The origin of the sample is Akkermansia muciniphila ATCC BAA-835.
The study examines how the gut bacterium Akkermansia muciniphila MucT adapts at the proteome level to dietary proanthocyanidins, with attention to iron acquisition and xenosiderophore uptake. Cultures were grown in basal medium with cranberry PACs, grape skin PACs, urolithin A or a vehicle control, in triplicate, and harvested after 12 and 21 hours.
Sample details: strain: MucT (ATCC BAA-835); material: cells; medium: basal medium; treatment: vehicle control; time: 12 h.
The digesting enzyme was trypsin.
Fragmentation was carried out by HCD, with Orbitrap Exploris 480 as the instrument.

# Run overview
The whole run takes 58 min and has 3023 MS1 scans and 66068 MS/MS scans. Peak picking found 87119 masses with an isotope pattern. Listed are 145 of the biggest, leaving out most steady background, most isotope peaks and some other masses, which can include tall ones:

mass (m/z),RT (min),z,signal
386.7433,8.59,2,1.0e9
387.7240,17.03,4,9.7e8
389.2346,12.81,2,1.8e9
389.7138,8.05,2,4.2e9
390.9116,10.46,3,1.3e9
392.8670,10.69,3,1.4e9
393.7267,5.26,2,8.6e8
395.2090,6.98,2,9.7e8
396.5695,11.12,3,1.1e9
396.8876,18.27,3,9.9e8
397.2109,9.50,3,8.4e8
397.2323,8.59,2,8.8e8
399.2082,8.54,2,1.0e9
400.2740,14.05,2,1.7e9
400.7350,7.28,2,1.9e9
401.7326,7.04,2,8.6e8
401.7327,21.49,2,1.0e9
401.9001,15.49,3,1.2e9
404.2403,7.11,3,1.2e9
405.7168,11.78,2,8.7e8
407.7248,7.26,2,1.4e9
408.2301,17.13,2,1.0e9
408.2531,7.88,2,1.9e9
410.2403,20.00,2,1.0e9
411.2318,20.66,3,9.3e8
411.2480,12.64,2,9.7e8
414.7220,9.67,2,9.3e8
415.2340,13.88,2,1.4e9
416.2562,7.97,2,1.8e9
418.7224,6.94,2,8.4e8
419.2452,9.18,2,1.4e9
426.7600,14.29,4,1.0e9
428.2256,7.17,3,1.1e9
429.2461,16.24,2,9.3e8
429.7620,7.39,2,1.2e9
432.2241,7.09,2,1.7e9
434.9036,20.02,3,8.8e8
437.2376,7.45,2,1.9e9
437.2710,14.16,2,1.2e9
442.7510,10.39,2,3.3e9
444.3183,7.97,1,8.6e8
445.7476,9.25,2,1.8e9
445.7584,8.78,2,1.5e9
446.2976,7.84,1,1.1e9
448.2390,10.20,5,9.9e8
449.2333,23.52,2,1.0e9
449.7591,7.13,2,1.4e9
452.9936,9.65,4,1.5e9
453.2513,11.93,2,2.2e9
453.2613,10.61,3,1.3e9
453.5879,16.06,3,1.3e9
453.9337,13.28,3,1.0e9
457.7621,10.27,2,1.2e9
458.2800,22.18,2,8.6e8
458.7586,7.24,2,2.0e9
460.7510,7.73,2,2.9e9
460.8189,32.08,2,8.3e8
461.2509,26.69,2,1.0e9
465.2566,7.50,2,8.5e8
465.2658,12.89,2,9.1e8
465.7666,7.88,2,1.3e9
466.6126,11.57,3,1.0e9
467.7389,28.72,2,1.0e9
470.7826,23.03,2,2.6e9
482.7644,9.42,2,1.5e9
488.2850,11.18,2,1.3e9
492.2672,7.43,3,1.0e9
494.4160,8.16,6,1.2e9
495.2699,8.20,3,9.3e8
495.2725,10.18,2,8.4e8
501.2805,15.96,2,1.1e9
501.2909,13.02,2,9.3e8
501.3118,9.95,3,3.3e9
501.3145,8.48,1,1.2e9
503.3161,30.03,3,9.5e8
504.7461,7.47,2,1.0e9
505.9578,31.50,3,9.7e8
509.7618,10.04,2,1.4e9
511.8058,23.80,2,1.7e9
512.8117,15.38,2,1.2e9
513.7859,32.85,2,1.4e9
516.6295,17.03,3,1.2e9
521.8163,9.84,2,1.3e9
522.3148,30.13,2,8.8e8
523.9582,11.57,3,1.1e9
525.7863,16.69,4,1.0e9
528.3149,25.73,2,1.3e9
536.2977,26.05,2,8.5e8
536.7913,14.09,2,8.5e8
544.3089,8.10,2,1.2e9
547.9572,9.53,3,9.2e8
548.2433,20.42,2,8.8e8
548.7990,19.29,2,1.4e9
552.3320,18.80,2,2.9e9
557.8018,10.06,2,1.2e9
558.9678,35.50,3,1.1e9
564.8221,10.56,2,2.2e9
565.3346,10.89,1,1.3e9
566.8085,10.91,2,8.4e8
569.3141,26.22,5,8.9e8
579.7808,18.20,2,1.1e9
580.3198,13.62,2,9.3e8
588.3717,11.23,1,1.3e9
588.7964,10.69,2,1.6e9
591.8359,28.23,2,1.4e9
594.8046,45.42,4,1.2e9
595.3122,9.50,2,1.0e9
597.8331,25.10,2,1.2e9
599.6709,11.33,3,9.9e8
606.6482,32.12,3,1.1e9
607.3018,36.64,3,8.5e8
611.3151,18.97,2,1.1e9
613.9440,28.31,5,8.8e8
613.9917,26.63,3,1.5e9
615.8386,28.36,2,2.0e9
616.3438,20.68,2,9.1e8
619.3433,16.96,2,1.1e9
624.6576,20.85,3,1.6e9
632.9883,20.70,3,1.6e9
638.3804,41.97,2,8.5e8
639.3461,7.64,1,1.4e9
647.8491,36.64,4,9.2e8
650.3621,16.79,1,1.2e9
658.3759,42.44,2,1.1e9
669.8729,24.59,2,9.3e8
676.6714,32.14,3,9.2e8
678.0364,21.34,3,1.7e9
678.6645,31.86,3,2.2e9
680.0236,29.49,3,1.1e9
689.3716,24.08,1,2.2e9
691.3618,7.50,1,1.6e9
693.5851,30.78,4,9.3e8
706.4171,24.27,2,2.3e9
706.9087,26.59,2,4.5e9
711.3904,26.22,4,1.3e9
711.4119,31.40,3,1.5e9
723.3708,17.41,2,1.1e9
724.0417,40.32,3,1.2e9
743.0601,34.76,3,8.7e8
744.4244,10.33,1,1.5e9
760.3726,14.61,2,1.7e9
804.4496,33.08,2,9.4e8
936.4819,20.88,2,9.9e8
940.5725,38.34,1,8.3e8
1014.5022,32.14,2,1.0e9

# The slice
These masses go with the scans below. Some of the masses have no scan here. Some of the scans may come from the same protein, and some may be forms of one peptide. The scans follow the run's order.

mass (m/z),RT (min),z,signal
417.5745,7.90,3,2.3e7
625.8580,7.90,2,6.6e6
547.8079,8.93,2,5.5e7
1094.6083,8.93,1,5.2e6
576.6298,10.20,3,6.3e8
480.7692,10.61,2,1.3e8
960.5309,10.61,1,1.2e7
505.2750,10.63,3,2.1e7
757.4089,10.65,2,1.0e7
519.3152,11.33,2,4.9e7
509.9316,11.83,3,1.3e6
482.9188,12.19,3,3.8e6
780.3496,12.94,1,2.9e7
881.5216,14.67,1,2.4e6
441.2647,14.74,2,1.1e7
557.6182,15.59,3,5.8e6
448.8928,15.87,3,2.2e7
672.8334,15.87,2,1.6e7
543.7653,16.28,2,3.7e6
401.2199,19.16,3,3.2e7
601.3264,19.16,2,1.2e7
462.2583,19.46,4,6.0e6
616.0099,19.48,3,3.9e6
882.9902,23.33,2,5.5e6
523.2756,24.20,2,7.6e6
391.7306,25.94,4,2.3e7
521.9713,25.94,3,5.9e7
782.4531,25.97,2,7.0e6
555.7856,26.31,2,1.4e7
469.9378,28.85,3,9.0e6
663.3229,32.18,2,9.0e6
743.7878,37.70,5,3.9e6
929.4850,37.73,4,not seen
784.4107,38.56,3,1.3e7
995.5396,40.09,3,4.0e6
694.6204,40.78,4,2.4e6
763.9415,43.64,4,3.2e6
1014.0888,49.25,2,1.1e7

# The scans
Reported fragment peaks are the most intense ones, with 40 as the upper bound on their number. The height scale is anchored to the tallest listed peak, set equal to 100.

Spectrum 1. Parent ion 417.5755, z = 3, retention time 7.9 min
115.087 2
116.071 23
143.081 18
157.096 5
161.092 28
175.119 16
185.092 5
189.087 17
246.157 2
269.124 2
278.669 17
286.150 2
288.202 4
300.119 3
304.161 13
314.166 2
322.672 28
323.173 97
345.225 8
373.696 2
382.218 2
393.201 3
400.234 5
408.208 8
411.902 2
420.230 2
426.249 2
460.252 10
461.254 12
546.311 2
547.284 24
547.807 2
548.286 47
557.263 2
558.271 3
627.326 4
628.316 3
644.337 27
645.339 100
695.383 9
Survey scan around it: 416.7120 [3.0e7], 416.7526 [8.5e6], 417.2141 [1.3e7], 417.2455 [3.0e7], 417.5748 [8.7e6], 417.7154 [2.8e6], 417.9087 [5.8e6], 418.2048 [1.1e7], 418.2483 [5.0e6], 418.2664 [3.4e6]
Putative peptide: AALRPADGPARR, probability 90%
Source protein: Biotin/lipoyl attachment domain-containing protein (Amuc_0947, B2UQP4)
Fragment matches: 115.087 is a2; 143.081 is b2; 175.119 is y1; 246.157 is b5-H2O(2+); 278.669 is y5(2+); 411.902 is prec-NH3(3+); 420.230 is y8(2+); 546.311 is y10-NH3(2+); 695.383 is b7
Probable second peptide in the scan: STPSDVAR (2+, m/z 416.71): 189.087 is b2; 345.225 is y3; 460.252 is y4; 547.284 is y5; 644.337 is y6

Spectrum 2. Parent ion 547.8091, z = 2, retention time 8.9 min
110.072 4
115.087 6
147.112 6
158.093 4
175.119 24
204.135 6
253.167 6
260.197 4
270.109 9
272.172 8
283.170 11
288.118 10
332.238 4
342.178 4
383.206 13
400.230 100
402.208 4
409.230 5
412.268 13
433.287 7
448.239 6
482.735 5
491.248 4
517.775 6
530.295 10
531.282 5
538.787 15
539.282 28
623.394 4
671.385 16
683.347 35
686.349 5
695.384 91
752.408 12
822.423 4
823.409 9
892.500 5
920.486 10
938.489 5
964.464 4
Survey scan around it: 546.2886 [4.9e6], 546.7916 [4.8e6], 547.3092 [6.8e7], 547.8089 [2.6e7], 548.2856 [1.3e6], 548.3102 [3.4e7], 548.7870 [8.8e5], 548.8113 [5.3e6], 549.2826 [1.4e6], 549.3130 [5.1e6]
Against scan 1, the neutral mass is about 156.10 Da lighter. Recurring here: that scan's b7 and y1. Shifted by that mass, divided by the ion's charge: scan 1's y8(2+) to 342.178 (y7(2+) here).
Putative peptide: AALRPADGPAR, probability 90%
Source protein: Biotin/lipoyl attachment domain-containing protein (Amuc_0947, B2UQP4)
Fragment matches: 115.087 is a2; 158.093 is y1-NH3; 175.119 is y1; 270.109 is int DGP; 342.178 is y7(2+); 383.206 is y4-NH3; 400.230 is y4; 412.268 is b4; 683.347 is y7; 695.384 is b7; 752.408 is b8; 822.423 is y8-NH3

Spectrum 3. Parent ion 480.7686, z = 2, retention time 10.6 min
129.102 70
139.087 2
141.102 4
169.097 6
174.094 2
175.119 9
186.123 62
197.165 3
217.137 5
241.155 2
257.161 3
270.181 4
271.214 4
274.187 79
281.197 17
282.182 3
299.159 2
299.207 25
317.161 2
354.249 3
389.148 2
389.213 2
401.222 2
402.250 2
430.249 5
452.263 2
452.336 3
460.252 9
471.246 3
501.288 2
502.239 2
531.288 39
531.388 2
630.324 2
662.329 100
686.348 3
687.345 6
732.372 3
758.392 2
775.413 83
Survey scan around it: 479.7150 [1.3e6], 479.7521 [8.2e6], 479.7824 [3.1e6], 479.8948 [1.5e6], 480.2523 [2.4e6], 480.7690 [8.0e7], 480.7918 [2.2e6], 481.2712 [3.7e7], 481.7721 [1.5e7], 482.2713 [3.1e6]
Putative peptide: GKIMAADVR, probability 99%
Source protein: Biotin/lipoyl attachment domain-containing protein (Amuc_0947, B2UQP4)
Fragment matches: 169.097 is b2-NH3; 175.119 is y1; 186.123 is b2; 257.161 is y2-NH3; 271.214 is a3; 274.187 is y2; 281.197 is b3-H2O; 282.182 is b3-NH3; 299.207 is b3; 389.148 is int MAAD; 389.213 is y3; 402.250 is a4; 430.249 is b4; 460.252 is y4; 501.288 is b5; 531.288 is y5; 662.329 is y6; 687.345 is b7; 758.392 is y7-NH3; 775.413 is y7

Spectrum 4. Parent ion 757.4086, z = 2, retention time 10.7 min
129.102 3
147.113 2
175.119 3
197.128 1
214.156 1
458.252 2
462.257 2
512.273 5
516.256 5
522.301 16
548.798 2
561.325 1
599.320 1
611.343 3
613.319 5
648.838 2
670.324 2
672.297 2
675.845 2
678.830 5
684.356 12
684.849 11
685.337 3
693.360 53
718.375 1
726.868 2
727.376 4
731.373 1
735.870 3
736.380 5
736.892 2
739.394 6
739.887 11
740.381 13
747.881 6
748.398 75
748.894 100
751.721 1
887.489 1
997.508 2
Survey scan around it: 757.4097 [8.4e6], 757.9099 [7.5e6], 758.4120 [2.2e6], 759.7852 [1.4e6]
Putative peptide: QINDRLAREEAAK, probability 99%
Source protein: Extracellular solute-binding protein family 5 (Amuc_1853, B2UN56)
Fragment matches: 129.102 is y1-H2O; 147.113 is y1; 214.156 is a2; 522.301 is y9(2+); 548.798 is b9(2+); 613.319 is b10(2+); 648.838 is b11(2+); 675.845 is b12-NH3(2+); 684.356 is b12(2+); 748.398 is prec-H2O(2+); 748.894 is prec-NH3(2+); 887.489 is y8

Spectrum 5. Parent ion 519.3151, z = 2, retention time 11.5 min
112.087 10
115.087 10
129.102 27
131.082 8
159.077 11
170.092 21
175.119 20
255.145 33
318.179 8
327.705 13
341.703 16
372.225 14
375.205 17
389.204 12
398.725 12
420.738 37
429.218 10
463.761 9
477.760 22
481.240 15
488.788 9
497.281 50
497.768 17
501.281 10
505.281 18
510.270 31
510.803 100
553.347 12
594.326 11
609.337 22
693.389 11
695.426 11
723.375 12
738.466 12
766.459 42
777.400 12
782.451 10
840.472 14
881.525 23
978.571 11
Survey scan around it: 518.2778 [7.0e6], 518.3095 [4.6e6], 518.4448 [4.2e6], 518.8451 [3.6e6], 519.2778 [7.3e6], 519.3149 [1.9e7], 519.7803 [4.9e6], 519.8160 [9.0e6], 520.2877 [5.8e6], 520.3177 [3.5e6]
Putative peptide: RVQTPLAPR, probability 99%
Source protein: Biotin/lipoyl attachment domain-containing protein (Amuc_0947, B2UQP4)
Fragment matches: 112.087 is Imm-R-NH3; 175.119 is y1; 255.145 is y2-NH3; 327.705 is y6(2+); 510.803 is prec-NH3(2+); 553.347 is y5; 695.426 is b6; 738.466 is a7; 766.459 is b7; 782.451 is y7; 881.525 is y8

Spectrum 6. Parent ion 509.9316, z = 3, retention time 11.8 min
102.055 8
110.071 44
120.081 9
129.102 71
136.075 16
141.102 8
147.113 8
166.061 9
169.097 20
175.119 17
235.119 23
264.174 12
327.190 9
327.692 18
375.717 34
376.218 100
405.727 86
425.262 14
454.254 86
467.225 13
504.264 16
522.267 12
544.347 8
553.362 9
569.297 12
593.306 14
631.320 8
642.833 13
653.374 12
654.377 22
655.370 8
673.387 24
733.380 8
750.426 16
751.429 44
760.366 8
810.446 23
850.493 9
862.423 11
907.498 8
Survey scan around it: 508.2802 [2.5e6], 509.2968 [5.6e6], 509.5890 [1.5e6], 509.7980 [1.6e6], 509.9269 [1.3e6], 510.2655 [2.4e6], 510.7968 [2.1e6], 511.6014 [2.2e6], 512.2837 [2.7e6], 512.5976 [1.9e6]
Putative peptide: DKFFKEEDSKVR, probability 90%
Source protein: Extracellular solute-binding protein family 5 (Amuc_1853, B2UN56)
Fragment matches: 102.055 is Imm-E; 120.081 is Imm-F; 175.119 is y1; 569.297 is y9(2+); 642.833 is y10(2+); 733.380 is y6; 862.423 is y7
Probable second peptide in the scan: IPHEVLNAK (2+, m/z 510.80): 147.113 is y1; 544.347 is y5; 673.387 is y6; 810.446 is y7; 907.498 is y8

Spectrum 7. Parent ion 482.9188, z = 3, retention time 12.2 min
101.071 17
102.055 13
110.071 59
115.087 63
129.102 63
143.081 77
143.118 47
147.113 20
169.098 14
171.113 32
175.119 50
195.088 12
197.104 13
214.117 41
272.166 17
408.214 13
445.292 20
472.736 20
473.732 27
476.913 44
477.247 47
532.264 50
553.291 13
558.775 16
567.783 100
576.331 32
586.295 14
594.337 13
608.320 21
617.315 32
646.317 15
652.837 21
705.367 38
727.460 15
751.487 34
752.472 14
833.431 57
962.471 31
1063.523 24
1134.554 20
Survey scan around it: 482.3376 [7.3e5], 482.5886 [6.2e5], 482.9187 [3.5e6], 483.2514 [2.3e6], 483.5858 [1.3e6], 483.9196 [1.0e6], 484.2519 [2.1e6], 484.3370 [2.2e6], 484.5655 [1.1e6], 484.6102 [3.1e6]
Putative peptide: unidentified

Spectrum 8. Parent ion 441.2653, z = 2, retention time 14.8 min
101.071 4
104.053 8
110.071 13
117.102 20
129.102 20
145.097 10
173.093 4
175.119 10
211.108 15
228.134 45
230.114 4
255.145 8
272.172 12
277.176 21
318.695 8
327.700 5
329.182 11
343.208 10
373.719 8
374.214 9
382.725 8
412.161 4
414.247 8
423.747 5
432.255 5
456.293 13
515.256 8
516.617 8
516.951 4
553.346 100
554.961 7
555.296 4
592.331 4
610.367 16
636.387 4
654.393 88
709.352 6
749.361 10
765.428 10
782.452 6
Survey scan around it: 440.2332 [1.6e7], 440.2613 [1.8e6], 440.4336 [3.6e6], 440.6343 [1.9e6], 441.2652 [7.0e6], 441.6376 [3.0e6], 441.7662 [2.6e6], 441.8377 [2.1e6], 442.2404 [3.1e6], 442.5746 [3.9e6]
Against scan 5, the neutral mass is about 156.10 Da lighter. The peaks in common include scan 5's y1, y5, y6(2+) and y7.
Putative peptide: VQTPLAPR, probability 99%
Source protein: Biotin/lipoyl attachment domain-containing protein (Amuc_0947, B2UQP4)
Fragment matches: 101.071 is Imm-Q; 175.119 is y1; 211.108 is b2-NH3; 228.134 is b2; 230.114 is int QT; 255.145 is y2-NH3; 272.172 is y2; 277.176 is y5(2+); 318.695 is y6-H2O(2+); 327.700 is y6(2+); 329.182 is b3; 343.208 is y3; 382.725 is y7-H2O(2+); 432.255 is prec-H2O(2+); 456.293 is y4; 553.346 is y5; 636.387 is y6-H2O; 654.393 is y6; 765.428 is y7-NH3; 782.452 is y7

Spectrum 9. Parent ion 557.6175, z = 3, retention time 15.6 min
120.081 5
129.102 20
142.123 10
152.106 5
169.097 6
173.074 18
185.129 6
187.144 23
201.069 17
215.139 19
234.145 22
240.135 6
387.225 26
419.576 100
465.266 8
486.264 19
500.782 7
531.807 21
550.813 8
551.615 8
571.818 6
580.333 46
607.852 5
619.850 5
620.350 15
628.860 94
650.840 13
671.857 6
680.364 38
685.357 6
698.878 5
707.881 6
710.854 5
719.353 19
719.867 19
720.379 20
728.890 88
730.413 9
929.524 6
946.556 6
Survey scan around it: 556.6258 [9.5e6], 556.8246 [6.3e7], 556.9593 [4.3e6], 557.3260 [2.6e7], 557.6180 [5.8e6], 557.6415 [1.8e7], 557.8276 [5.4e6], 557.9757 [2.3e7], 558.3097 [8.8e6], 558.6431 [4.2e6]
Putative peptide: ELRDKFFKEEDSK, probability 60%
Source protein: Extracellular solute-binding protein family 5 (Amuc_1853, B2UN56), if the peptide is right
Fragment matches: 120.081 is Imm-F; 129.102 is y1-H2O; 215.139 is a2; 234.145 is y2; 551.615 is prec-H2O(3+); 710.854 is b11-NH3(2+); 719.353 is b11(2+)

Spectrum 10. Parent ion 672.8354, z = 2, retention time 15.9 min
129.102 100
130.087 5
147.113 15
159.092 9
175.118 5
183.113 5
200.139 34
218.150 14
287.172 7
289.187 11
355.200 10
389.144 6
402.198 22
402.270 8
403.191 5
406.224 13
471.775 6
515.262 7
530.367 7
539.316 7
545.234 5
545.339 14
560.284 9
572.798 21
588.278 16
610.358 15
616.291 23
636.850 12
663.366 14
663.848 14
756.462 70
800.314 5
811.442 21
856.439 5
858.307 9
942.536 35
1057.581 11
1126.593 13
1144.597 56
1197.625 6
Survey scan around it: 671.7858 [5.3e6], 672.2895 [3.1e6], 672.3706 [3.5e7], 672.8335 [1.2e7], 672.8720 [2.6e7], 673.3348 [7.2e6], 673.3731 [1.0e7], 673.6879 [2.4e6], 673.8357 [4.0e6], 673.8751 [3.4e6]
Putative peptide: LSDSMHEGTVLR, probability 90%
Source protein: Biotin/lipoyl attachment domain-containing protein (Amuc_0947, B2UQP4)
Fragment matches: 175.118 is y1; 183.113 is b2-H2O; 406.224 is y7(2+); 515.262 is y9(2+); 545.339 is y5; 616.291 is y11(2+); 800.314 is b7; 811.442 is y7
Probable second peptide in the scan: AKSDWPEKLAAK (2+, m/z 672.37): 147.113 is y1; 200.139 is b2; 218.150 is y2; 287.172 is b3; 289.187 is y3; 402.198 is b4; 402.270 is y4; 530.367 is y5; 588.278 is b5; 756.462 is y7; 942.536 is y8; 1126.593 is b10; 1144.597 is y10; 1197.625 is b11

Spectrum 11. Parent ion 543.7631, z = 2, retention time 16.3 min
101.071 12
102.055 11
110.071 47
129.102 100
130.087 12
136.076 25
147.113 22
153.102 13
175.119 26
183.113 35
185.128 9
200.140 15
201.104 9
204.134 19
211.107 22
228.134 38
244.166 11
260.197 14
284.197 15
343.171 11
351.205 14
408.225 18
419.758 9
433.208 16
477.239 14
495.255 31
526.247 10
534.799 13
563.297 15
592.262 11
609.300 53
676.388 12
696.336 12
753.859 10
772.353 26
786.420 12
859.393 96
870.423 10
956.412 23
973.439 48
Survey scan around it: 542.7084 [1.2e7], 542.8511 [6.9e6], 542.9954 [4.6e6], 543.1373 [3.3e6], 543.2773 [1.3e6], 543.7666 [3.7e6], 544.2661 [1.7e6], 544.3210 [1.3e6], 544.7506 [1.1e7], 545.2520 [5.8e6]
Putative peptide: LNSYNSGFGK, probability 99%
Source protein: Extracellular solute-binding protein family 5 (Amuc_1853, B2UN56)
Fragment matches: 129.102 is y1-H2O; 130.087 is y1-NH3; 136.076 is Imm-Y; 147.113 is y1; 200.140 is a2; 204.134 is y2; 211.107 is b2-NH3; 228.134 is b2; 351.205 is y3; 408.225 is y4; 495.255 is y5; 609.300 is y6; 859.393 is y8; 956.412 is y9-NH3; 973.439 is y9

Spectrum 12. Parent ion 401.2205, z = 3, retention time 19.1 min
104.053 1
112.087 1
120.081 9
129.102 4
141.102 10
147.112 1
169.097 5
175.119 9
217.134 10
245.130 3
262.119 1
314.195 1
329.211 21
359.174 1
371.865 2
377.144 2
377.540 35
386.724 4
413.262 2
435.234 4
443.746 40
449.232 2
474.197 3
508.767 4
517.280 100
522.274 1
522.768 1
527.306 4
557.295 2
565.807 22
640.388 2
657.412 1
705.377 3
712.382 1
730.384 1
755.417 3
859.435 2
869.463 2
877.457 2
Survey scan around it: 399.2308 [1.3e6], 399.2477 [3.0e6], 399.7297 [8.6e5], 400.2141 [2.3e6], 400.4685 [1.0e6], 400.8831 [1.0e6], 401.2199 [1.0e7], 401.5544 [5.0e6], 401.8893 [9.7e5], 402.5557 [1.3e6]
Putative peptide: APFNDLNVRR, probability 99%
Source protein: Extracellular solute-binding protein family 5 (Amuc_1853, B2UN56)
Fragment matches: 112.087 is Imm-R-NH3; 120.081 is Imm-F; 141.102 is a2; 169.097 is b2; 175.119 is y1; 217.134 is int PF-CO; 245.130 is int PF; 262.119 is int FN; 314.195 is y2-NH3; 329.211 is y5(2+); 359.174 is int PFN; 377.144 is int FND; 377.540 is y9(3+); 386.724 is y6(2+); 413.262 is y3-NH3; 435.234 is y7-NH3(2+); 443.746 is y7(2+); 474.197 is int PFND; 508.767 is y8-NH3(2+); 517.280 is y8(2+); 527.306 is y4-NH3; 557.295 is y9-NH3(2+); 565.807 is y9(2+); 640.388 is y5-NH3; 657.412 is y5; 755.417 is y6-NH3; 869.463 is y7-NH3

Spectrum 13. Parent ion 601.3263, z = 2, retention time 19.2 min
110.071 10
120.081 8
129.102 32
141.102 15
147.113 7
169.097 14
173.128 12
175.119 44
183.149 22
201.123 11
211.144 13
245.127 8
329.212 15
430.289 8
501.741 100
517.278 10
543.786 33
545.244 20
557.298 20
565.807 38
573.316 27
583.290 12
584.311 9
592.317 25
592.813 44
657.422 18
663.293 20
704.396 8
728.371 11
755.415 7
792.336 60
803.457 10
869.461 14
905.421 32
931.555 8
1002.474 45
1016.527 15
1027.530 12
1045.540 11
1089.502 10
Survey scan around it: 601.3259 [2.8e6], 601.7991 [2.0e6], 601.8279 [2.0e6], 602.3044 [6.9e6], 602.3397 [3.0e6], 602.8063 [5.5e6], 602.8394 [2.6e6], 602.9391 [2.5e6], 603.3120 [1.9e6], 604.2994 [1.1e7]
Same neutral mass as scan 12, in a different charge state and at about the same time. Shared peaks include scan 12's b2, y1, y5, y5(2+), y8(2+) and y9(2+).
Putative peptide: APFNDLNVRR, probability 99%
Source protein: Extracellular solute-binding protein family 5 (Amuc_1853, B2UN56)
Fragment matches: 120.081 is Imm-F; 141.102 is a2; 169.097 is b2; 175.119 is y1; 329.212 is y5(2+); 430.289 is y3; 517.278 is y8(2+); 557.298 is y9-NH3(2+); 565.807 is y9(2+); 592.317 is prec-H2O(2+); 592.813 is prec-NH3(2+); 657.422 is y5; 755.415 is y6-NH3; 869.461 is y7-NH3; 1016.527 is y8-NH3; 1027.530 is b9

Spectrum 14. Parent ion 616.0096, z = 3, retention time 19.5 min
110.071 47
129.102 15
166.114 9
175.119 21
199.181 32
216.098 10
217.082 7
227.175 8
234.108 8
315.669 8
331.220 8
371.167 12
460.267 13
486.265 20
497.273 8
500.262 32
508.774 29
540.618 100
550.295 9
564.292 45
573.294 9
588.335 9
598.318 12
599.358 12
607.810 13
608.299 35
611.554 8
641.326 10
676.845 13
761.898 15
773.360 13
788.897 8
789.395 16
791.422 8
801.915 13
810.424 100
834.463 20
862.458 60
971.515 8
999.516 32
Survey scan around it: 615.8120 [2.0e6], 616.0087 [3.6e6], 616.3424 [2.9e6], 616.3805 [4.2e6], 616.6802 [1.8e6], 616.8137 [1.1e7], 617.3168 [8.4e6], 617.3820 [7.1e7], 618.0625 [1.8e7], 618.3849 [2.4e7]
Putative peptide: IIPGIAHKWAESPDRR, probability 90%
Source protein: Extracellular solute-binding protein family 5 (Amuc_1853, B2UN56)
Fragment matches: 110.071 is Imm-H; 166.114 is y2(2+); 175.119 is y1; 199.181 is a2; 227.175 is b2; 315.669 is y5(2+); 331.220 is y2; 540.618 is y14(3+); 641.326 is y10(2+); 676.845 is y11(2+); 761.898 is y13(2+); 801.915 is y14-NH3(2+); 810.424 is y14(2+)
Probable second peptide in the scan: GRFVPFSAHQS (2+, m/z 616.81): 234.108 is y2; 371.167 is y3; 460.267 is b4; 773.360 is y7; 791.422 is b7; 862.458 is b8; 999.516 is b9

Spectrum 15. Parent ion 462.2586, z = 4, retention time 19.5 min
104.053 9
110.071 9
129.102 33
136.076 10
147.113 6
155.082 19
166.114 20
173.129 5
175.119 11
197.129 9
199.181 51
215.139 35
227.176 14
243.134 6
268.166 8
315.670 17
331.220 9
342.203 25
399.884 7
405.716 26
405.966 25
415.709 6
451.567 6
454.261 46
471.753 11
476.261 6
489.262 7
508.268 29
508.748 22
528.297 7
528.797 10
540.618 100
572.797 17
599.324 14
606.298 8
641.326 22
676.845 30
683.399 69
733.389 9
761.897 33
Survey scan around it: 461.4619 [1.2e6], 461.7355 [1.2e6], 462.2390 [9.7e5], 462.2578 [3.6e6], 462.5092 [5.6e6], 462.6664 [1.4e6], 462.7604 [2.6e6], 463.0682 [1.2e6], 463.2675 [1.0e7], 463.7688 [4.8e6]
Same neutral mass as scan 14, at another charge and at about the same time. The peaks in common include scan 14's y1, y2, y2(2+), y5(2+), y10(2+), y11(2+), y13(2+) and y14(3+).
Putative peptide: IIPGIAHKWAESPDRR, probability 99%
Source protein: Extracellular solute-binding protein family 5 (Amuc_1853, B2UN56)
Fragment matches: 110.071 is Imm-H; 155.082 is int PG; 166.114 is y2(2+); 175.119 is y1; 199.181 is a2; 227.176 is b2; 268.166 is int IPG; 315.670 is y5(2+); 331.220 is y2; 405.716 is y14(4+); 405.966 is y14(4+) M+1; 415.709 is y7(2+); 451.567 is y11(3+); 476.261 is int PGIAH; 489.262 is y12(3+); 508.268 is y13(3+); 508.748 is y8(2+); 540.618 is y14(3+); 572.797 is y9(2+); 641.326 is y10(2+); 676.845 is y11(2+); 733.389 is y12(2+); 761.897 is y13(2+)

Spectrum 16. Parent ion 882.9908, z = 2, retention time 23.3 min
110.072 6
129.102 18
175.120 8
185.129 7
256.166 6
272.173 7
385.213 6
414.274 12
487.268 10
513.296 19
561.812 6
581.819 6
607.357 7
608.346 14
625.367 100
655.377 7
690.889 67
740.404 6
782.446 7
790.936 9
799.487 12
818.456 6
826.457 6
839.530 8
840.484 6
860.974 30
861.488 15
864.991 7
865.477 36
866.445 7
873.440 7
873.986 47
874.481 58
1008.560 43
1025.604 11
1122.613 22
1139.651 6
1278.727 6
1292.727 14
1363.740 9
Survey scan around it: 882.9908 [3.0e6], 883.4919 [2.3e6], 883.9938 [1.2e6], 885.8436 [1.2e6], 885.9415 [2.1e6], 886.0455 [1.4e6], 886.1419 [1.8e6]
Putative peptide: LAAEAGLNPATLRGTGPR, probability 99%
Source protein: Biotin/lipoyl attachment domain-containing protein (Amuc_0947, B2UQP4)
Fragment matches: 175.120 is y1; 185.129 is b2; 256.166 is b3; 272.173 is y2; 385.213 is b4; 487.268 is y5; 513.296 is y10(2+); 561.812 is y11-NH3(2+); 608.346 is b7-H2O; 625.367 is y6-H2O; 655.377 is y13(2+); 690.889 is y14(2+); 740.404 is b8; 790.936 is y16(2+); 826.457 is y17(2+); 840.484 is y8-NH3; 873.986 is prec-H2O(2+); 874.481 is prec-NH3(2+); 1008.560 is y10-NH3; 1025.604 is y10; 1122.613 is b12; 1139.651 is y11; 1278.727 is b13; 1292.727 is y13-NH3; 1363.740 is y14-NH3

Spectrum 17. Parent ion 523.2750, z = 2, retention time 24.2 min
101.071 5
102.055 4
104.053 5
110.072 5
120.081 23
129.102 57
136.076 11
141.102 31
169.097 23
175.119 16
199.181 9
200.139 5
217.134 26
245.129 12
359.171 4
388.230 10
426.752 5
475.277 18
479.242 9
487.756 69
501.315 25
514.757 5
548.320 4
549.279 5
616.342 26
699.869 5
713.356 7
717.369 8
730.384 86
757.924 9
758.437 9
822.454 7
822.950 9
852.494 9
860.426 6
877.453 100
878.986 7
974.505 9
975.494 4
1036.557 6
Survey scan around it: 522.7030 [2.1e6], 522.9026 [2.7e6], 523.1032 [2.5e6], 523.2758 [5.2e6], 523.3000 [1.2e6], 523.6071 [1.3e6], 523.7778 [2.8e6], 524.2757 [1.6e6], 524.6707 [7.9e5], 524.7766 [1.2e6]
Relative to scan 13, the neutral mass is about 156.10 Da lighter. Recurring here: that scan's b2 and y1. Shifted by that mass, divided by the ion's charge: scan 13's y5 to 501.315 (y4 here), y9(2+) to 487.756 (y8(2+) here).
Putative peptide: APFNDLNVR, probability 99%
Source protein: Extracellular solute-binding protein family 5 (Amuc_1853, B2UN56)
Fragment matches: 120.081 is Imm-F; 141.102 is a2; 169.097 is b2; 175.119 is y1; 217.134 is int PF-CO; 245.129 is int PF; 359.171 is int PFN; 388.230 is y3; 479.242 is y8-NH3(2+); 487.756 is y8(2+); 501.315 is y4; 514.757 is prec-NH3(2+); 616.342 is y5; 713.356 is y6-NH3; 730.384 is y6; 860.426 is y7-NH3; 877.453 is y7; 974.505 is y8

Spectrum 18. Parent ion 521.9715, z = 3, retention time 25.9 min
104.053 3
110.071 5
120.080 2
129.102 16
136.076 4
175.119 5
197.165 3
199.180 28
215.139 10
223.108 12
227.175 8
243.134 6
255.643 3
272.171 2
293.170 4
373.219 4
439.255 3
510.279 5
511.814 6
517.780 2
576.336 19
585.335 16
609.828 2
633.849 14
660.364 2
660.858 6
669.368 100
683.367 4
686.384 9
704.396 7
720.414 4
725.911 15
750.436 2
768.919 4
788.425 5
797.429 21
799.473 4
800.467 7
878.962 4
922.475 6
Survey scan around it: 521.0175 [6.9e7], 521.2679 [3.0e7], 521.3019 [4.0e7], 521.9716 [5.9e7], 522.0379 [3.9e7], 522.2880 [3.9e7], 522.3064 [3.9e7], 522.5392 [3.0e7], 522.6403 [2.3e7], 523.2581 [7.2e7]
Putative peptide: LIADEAALSVIHRR, probability 99%
Source protein: Extracellular solute-binding protein family 5 (Amuc_1853, B2UN56)
Fragment matches: 110.071 is Imm-H; 175.119 is y1; 199.180 is a2; 227.175 is b2; 511.814 is y9(2+); 576.336 is y10(2+); 633.849 is y11(2+); 660.364 is y12-H2O(2+); 660.858 is y12-NH3(2+); 669.368 is y12(2+); 686.384 is b13-H2O(2+); 725.911 is y13(2+); 750.436 is y6-NH3

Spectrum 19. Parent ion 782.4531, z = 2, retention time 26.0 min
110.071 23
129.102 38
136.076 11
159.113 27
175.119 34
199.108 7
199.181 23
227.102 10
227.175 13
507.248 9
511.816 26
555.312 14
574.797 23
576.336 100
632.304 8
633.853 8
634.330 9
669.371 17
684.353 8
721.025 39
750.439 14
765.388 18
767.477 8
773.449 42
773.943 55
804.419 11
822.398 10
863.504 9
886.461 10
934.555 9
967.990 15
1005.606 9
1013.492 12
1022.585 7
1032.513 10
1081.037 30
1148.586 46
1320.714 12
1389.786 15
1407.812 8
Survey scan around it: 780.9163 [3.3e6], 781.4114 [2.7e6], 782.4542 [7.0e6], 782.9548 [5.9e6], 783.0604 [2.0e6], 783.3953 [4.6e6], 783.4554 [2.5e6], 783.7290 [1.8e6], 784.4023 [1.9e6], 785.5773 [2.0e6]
Same neutral mass as scan 18, at another charge and at about the same time. The peaks in common include that scan's b2, y1, y9(2+), y10(2+), y11(2+) and y12(2+).
Putative peptide: LIADEAALSVIHRR, probability 99%
Source protein: Extracellular solute-binding protein family 5 (Amuc_1853, B2UN56)
Fragment matches: 110.071 is Imm-H; 175.119 is y1; 199.181 is a2; 227.175 is b2; 511.816 is y9(2+); 576.336 is y10(2+); 633.853 is y11(2+); 669.371 is y12(2+); 684.353 is b7; 750.439 is y6-NH3; 773.449 is prec-H2O(2+); 773.943 is prec-NH3(2+); 934.555 is y8-NH3; 1005.606 is y9-NH3; 1320.714 is y12-NH3; 1389.786 is b13

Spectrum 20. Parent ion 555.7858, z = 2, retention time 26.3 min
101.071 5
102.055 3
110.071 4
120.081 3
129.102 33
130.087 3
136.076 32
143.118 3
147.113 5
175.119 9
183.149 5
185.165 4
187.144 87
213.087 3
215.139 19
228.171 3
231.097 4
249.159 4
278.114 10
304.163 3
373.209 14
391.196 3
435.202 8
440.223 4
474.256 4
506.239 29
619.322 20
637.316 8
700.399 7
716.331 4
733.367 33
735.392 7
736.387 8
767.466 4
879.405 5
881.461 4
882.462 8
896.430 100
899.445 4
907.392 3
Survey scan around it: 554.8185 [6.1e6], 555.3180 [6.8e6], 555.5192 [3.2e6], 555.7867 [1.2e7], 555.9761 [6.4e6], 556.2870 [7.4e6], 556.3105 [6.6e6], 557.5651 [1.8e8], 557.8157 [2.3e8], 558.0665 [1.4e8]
Putative peptide: TIYNIAMER, probability 99%
Source protein: Biotin/lipoyl attachment domain-containing protein (Amuc_0947, B2UQP4)
Fragment matches: 102.055 is Imm-E; 136.076 is Imm-Y; 175.119 is y1; 187.144 is a2; 215.139 is b2; 278.114 is int YN; 304.163 is y2; 391.196 is int IYN; 435.202 is y3; 506.239 is y4; 619.322 is y5; 733.367 is y6; 879.405 is y7-NH3; 896.430 is y7
Probable second peptide in the scan: VIKEPSLYVYTPEK (3+, m/z 555.98): 147.113 is y1; 373.209 is y3; 474.256 is y4; 637.316 is y5; 736.387 is y6; 767.466 is b7

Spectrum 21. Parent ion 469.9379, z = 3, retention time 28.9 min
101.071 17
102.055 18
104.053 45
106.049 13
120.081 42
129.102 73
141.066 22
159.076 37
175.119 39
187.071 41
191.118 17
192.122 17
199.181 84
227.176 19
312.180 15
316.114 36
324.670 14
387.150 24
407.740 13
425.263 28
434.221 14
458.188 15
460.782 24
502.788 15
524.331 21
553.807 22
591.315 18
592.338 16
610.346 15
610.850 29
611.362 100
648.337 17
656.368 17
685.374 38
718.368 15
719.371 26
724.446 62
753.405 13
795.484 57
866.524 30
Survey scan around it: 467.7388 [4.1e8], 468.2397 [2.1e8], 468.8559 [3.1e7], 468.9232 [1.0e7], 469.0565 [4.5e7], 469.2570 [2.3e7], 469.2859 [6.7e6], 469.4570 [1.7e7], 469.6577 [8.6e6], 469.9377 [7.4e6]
Against scan 19, the neutral mass is about 156.10 Da lighter. The peaks in common include scan 19's b2 and y1. Moved by the same mass, divided by the ion's charge: that scan's y12(2+) to 591.315 (y11(2+) here).
Putative peptide: LIADEAALSVIHR, probability 99%
Source protein: Extracellular solute-binding protein family 5 (Amuc_1853, B2UN56)
Fragment matches: 102.055 is Imm-E; 159.076 is int AD-CO; 175.119 is y1; 187.071 is int AD; 199.181 is a2; 227.176 is b2; 312.180 is y2; 316.114 is int ADE; 387.150 is int ADEA; 425.263 is y3; 524.331 is y4; 591.315 is y11(2+); 611.362 is y5; 724.446 is y6; 795.484 is y7; 866.524 is y8

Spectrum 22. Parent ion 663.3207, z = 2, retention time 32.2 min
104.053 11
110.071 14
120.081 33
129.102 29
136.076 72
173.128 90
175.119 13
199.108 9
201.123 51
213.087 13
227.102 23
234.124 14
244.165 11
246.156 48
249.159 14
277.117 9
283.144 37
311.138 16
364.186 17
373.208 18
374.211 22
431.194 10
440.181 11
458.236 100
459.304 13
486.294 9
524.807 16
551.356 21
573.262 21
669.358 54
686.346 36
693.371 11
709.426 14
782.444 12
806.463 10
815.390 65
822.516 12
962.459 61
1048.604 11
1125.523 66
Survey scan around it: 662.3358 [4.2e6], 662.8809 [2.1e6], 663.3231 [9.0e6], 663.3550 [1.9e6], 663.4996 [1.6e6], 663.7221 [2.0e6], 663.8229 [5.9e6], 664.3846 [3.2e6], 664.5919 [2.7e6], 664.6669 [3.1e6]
Putative peptide: TVYFELDPDAR, probability 99%
Source protein: Extracellular solute-binding protein family 5 (Amuc_1853, B2UN56)
Fragment matches: 120.081 is Imm-F; 136.076 is Imm-Y; 173.128 is a2; 175.119 is y1; 201.123 is b2; 213.087 is int DP; 246.156 is y2; 277.117 is int FE; 283.144 is int YF-CO; 311.138 is int YF; 364.186 is b3; 440.181 is int YFE; 458.236 is y4; 573.262 is y5; 686.346 is y6; 815.390 is y7; 962.459 is y8; 1125.523 is y9

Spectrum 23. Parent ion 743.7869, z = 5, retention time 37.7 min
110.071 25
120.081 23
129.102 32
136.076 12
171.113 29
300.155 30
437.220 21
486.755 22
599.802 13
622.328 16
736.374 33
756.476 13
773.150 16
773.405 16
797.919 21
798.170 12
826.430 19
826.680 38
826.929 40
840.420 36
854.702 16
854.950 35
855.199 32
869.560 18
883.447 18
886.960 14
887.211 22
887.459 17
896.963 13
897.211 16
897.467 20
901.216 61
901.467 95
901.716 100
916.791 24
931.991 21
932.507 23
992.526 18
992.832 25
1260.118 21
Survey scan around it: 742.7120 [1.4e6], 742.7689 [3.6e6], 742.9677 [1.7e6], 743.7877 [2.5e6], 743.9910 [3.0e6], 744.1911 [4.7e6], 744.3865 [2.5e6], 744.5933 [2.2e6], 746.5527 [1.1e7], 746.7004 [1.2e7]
Putative peptide: IGELDVLNITKPELWHERMEIPEVHNGYINR, probability 90%
Source protein: Extracellular solute-binding protein family 5 (Amuc_1853, B2UN56)
Fragment matches: 110.071 is Imm-H; 136.076 is Imm-Y; 171.113 is b2; 300.155 is b3; 437.220 is y7(2+); 486.755 is y8(2+); 599.802 is y10(2+); 622.328 is y5; 736.374 is y6; 840.420 is y20(3+); 916.791 is y22(3+); 1260.118 is y20(2+)

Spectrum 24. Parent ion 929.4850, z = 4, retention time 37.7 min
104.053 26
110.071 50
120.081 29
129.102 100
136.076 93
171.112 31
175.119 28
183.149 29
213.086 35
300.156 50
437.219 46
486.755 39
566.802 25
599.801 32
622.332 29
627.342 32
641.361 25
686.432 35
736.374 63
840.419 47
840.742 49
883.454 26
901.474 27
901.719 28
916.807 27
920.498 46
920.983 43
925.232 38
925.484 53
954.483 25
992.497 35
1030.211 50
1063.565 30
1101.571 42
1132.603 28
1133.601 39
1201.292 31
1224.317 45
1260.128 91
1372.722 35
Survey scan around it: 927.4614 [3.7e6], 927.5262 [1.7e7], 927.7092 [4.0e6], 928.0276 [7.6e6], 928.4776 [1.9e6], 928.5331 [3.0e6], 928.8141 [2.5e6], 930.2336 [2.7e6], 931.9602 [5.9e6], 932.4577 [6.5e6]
Same neutral mass as scan 23, in a different charge state and at about the same time. Recurring here: scan 23's y5, y6, y7(2+), y8(2+), y10(2+), y20(2+), y20(3+) and y22(3+).
Putative peptide: IGELDVLNITKPELWHERMEIPEVHNGYINR, probability 99%
Source protein: Extracellular solute-binding protein family 5 (Amuc_1853, B2UN56)
Fragment matches: 104.053 is Imm-M; 110.071 is Imm-H; 136.076 is Imm-Y; 171.112 is b2; 175.119 is y1; 300.156 is b3; 437.219 is y7(2+); 486.755 is y8(2+); 599.801 is y10(2+); 622.332 is y5; 627.342 is b6; 736.374 is y6; 840.419 is y20(3+); 916.807 is y22(3+); 925.232 is prec-NH3(4+); 925.484 is prec-NH3(4+) M+1; 954.483 is y23(3+); 992.497 is y24(3+); 1030.211 is y25(3+); 1063.565 is b18-H2O(2+); 1101.571 is y27(3+); 1201.292 is y30(3+); 1260.128 is y20(2+)

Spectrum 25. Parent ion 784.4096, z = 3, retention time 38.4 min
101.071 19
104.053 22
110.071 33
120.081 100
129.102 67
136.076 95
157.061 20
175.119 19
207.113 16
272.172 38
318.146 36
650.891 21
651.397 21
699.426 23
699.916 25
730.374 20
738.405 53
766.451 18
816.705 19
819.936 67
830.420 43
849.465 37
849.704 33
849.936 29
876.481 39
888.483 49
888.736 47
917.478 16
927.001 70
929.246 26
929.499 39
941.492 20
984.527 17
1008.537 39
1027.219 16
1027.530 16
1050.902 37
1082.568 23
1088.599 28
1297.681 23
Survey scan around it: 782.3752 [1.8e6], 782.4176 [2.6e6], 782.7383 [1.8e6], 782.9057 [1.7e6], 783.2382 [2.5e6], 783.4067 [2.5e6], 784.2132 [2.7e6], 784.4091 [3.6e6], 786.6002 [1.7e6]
Putative peptide: STFYTIYPRPPYGVFLNTSK, probability 90%
Source protein: Extracellular solute-binding protein family 5 (Amuc_1853, B2UN56)
Fragment matches: 120.081 is Imm-F; 129.102 is y1-H2O; 136.076 is Imm-Y; 318.146 is b3-H2O; 738.405 is y13(2+); 819.936 is y14(2+); 876.481 is y15(2+); 927.001 is y16(2+); 1008.537 is y17(2+)

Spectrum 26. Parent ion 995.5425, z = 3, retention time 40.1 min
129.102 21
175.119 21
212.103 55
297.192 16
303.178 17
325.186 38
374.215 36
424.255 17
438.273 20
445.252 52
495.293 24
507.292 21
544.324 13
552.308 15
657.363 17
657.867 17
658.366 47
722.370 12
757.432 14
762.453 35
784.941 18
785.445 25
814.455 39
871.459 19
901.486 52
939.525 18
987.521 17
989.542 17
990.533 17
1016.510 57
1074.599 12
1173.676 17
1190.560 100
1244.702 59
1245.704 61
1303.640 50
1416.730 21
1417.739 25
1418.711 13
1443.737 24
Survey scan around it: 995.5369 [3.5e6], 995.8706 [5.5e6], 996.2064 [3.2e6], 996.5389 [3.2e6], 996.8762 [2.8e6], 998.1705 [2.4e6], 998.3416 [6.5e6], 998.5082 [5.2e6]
Putative peptide: LAAPAAGPLPAGSVAPNILLC[+71.0371]DSGVNVAAQR, probability 90%
Source protein: Biotin/lipoyl attachment domain-containing protein (Amuc_0947, B2UQP4)
Fragment matches: 175.119 is y1; 212.103 is int PN; 303.178 is y2; 325.186 is int PNI; 374.215 is y3; 424.255 is b5; 438.273 is int PNIL; 445.252 is y4; 495.293 is b6; 507.292 is int PAAGPL; 544.324 is y5; 658.366 is y6; 757.432 is y7; 762.453 is b9; 814.455 is y8; 901.486 is y9; 989.542 is prec-H2O(3+); 1016.510 is y10; 1074.599 is b13; 1190.560 is y11; 1244.702 is b15; 1245.704 is b15 M+1; 1303.640 is y12; 1416.730 is y13; 1417.739 is y13 M+1

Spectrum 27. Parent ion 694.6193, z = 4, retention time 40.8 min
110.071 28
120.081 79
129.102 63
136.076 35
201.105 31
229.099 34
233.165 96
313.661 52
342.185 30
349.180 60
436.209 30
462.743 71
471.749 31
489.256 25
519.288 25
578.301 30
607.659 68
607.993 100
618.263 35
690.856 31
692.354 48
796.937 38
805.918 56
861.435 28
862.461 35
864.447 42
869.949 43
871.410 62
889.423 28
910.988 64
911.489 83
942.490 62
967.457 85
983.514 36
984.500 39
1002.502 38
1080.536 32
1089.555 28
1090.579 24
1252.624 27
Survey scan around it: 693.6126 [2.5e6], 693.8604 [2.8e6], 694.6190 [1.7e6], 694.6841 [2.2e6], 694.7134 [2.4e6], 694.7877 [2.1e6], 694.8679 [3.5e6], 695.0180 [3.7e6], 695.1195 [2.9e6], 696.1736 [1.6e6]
Putative peptide: RGFQHALNIQNIIDITFRGDYQR, probability 90%
Source protein: Extracellular solute-binding protein family 5 (Amuc_1853, B2UN56)
Fragment matches: 110.071 is Imm-H; 120.081 is Imm-F; 136.076 is Imm-Y; 313.661 is b5(2+); 349.180 is b6(2+); 462.743 is b8(2+); 489.256 is b4; 519.288 is b9(2+); 578.301 is y9(2+); 692.354 is y11(2+); 805.918 is y13(2+); 861.435 is y14-NH3(2+); 869.949 is y14(2+); 983.514 is y16(2+)
Probable second peptide in the scan: HGPYYIASLICGGPELYTK (3+, m/z 694.68): 618.263 is b5; 864.447 is y8; 889.423 is b8; 967.457 is y9; 1002.502 is b9; 1080.536 is y10

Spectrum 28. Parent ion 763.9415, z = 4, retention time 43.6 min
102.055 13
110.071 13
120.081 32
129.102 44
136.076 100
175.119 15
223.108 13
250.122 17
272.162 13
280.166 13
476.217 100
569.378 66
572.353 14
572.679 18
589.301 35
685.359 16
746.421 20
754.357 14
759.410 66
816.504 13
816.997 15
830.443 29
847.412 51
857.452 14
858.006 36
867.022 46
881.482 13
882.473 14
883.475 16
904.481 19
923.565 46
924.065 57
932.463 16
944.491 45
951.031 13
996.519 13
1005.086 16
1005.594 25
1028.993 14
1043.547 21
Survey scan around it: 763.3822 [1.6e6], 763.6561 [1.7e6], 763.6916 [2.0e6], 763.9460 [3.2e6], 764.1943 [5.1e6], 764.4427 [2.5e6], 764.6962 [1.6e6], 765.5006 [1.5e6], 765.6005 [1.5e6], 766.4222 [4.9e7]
Putative peptide: TGIEAGRPVSKLILPVTLYVNAGILPECK as its M+1 isotope, probability 90%
Source protein: Biotin/lipoyl attachment domain-containing protein (Amuc_0947, B2UQP4)
Fragment matches: 102.055 is Imm-E; 129.102 is y1-H2O; 136.076 is Imm-Y; 250.122 is y2; 272.162 is b3; 476.217 is y4; 589.301 is y5; 685.359 is b7; 759.410 is y7; 816.504 is b16(2+); 830.443 is y8; 858.006 is b17-H2O(2+); 867.022 is b17(2+); 881.482 is b9; 923.565 is b18(2+); 924.065 is b18(2+) M+1; 944.491 is y9; 1005.086 is b19(2+); 1005.594 is b19(2+) M+1; 1043.547 is y10

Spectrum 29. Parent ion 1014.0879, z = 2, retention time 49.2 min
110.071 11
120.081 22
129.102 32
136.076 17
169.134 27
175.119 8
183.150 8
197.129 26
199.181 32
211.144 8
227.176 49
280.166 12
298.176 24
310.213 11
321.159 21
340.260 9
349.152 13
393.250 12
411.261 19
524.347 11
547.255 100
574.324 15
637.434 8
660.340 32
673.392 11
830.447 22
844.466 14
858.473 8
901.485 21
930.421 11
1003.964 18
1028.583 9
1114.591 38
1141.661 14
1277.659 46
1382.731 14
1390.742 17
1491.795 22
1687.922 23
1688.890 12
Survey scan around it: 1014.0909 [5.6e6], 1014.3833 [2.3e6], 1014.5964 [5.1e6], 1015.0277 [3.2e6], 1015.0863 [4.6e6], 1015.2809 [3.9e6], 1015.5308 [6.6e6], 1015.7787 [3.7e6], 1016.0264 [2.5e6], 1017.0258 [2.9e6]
Putative peptide: LILPVTLYVNAGILPEC[+71.0371]K, probability 75%
Source protein: Biotin/lipoyl attachment domain-containing protein (Amuc_0947, B2UQP4), if the peptide is right
Fragment matches: 129.102 is y1-H2O; 136.076 is Imm-Y; 169.134 is int PV-CO; 183.150 is int LP-CO; 197.129 is int PV; 199.181 is a2; 211.144 is int LP; 227.176 is b2; 280.166 is int PVT-H2O; 298.176 is int PVT; 310.213 is int LPV; 321.159 is y2; 340.260 is b3; 411.261 is int LPVT; 547.255 is y4; 574.324 is int PVTLY; 637.434 is b6; 660.340 is y5; 673.392 is int PVTLYV; 830.447 is y7; 844.466 is y15(2+); 901.485 is y8; 1114.591 is y10; 1277.659 is y11; 1390.742 is y12; 1491.795 is y13; 1687.922 is y15

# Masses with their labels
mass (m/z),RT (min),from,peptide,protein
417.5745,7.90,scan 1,AALRPADGPARR,Biotin/lipoyl attachment domain-containing protein (B2UQP4)
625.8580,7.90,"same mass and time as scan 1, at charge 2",AALRPADGPARR,Biotin/lipoyl attachment domain-containing protein (B2UQP4)
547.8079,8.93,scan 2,AALRPADGPAR,Biotin/lipoyl attachment domain-containing protein (B2UQP4)
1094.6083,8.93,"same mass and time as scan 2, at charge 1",AALRPADGPAR,Biotin/lipoyl attachment domain-containing protein (B2UQP4)
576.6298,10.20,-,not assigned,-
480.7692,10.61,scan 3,GKIMAADVR,Biotin/lipoyl attachment domain-containing protein (B2UQP4)
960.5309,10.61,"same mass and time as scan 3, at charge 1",GKIMAADVR,Biotin/lipoyl attachment domain-containing protein (B2UQP4)
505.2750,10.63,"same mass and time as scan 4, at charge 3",QINDRLAREEAAK,Extracellular solute-binding protein family 5 (B2UN56)
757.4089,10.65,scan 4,QINDRLAREEAAK,Extracellular solute-binding protein family 5 (B2UN56)
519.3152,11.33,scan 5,RVQTPLAPR,Biotin/lipoyl attachment domain-containing protein (B2UQP4)
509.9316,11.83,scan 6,DKFFKEEDSKVR,Extracellular solute-binding protein family 5 (B2UN56)
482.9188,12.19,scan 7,not assigned,-
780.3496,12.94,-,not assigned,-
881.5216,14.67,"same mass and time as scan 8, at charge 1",VQTPLAPR,Biotin/lipoyl attachment domain-containing protein (B2UQP4)
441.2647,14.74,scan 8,VQTPLAPR,Biotin/lipoyl attachment domain-containing protein (B2UQP4)
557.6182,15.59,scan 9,ELRDKFFKEEDSK (uncertain),"Extracellular solute-binding protein family 5 (B2UN56), if the peptide is right"
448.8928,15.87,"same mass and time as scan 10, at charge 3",LSDSMHEGTVLR,Biotin/lipoyl attachment domain-containing protein (B2UQP4)
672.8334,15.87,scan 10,LSDSMHEGTVLR,Biotin/lipoyl attachment domain-containing protein (B2UQP4)
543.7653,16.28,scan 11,LNSYNSGFGK,Extracellular solute-binding protein family 5 (B2UN56)
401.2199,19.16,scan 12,APFNDLNVRR,Extracellular solute-binding protein family 5 (B2UN56)
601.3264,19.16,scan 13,APFNDLNVRR,Extracellular solute-binding protein family 5 (B2UN56)
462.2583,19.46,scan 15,IIPGIAHKWAESPDRR,Extracellular solute-binding protein family 5 (B2UN56)
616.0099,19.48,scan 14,IIPGIAHKWAESPDRR,Extracellular solute-binding protein family 5 (B2UN56)
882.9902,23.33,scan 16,LAAEAGLNPATLRGTGPR,Biotin/lipoyl attachment domain-containing protein (B2UQP4)
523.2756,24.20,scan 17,APFNDLNVR,Extracellular solute-binding protein family 5 (B2UN56)
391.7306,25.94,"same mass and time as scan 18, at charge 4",LIADEAALSVIHRR,Extracellular solute-binding protein family 5 (B2UN56)
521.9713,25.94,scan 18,LIADEAALSVIHRR,Extracellular solute-binding protein family 5 (B2UN56)
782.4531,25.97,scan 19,LIADEAALSVIHRR,Extracellular solute-binding protein family 5 (B2UN56)
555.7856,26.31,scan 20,TIYNIAMER,Biotin/lipoyl attachment domain-containing protein (B2UQP4)
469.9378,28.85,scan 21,LIADEAALSVIHR,Extracellular solute-binding protein family 5 (B2UN56)
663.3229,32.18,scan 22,TVYFELDPDAR,Extracellular solute-binding protein family 5 (B2UN56)
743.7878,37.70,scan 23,IGELDVLNITKPELWHERMEIPEVHNGYINR,Extracellular solute-binding protein family 5 (B2UN56)
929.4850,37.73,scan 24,IGELDVLNITKPELWHERMEIPEVHNGYINR,Extracellular solute-binding protein family 5 (B2UN56)
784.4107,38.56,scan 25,STFYTIYPRPPYGVFLNTSK,Extracellular solute-binding protein family 5 (B2UN56)
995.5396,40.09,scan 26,LAAPAAGPLPAGSVAPNILLC[+71.0371]DSGVNVAAQR,Biotin/lipoyl attachment domain-containing protein (B2UQP4)
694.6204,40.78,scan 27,RGFQHALNIQNIIDITFRGDYQR,Extracellular solute-binding protein family 5 (B2UN56)
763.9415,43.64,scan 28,TGIEAGRPVSKLILPVTLYVNAGILPECK as its M+1 isotope,Biotin/lipoyl attachment domain-containing protein (B2UQP4)
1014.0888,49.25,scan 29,LILPVTLYVNAGILPEC[+71.0371]K (uncertain),"Biotin/lipoyl attachment domain-containing protein (B2UQP4), if the peptide is right"

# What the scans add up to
- Scans 1, 2, 3, 5, 8, 10, 16, 20, 26 and 28: 10 peptides of Biotin/lipoyl attachment domain-containing protein (Amuc_0947, B2UQP4). These scans cover residues 10-21, 102-148, 239-278 and 298-326 of its 346 residues. Scan 29 may belong here too.
- Scans 4, 6, 11, 12, 13, 14, 15, 17, 18, 19, 21, 22, 23, 24, 25 and 27: 12 peptides of Extracellular solute-binding protein family 5 (Amuc_1853, B2UN56). These scans cover residues 46-58, 67-78, 85-98, 184-210 and 361-453 of its 734 residues. Scan 9 may belong here too.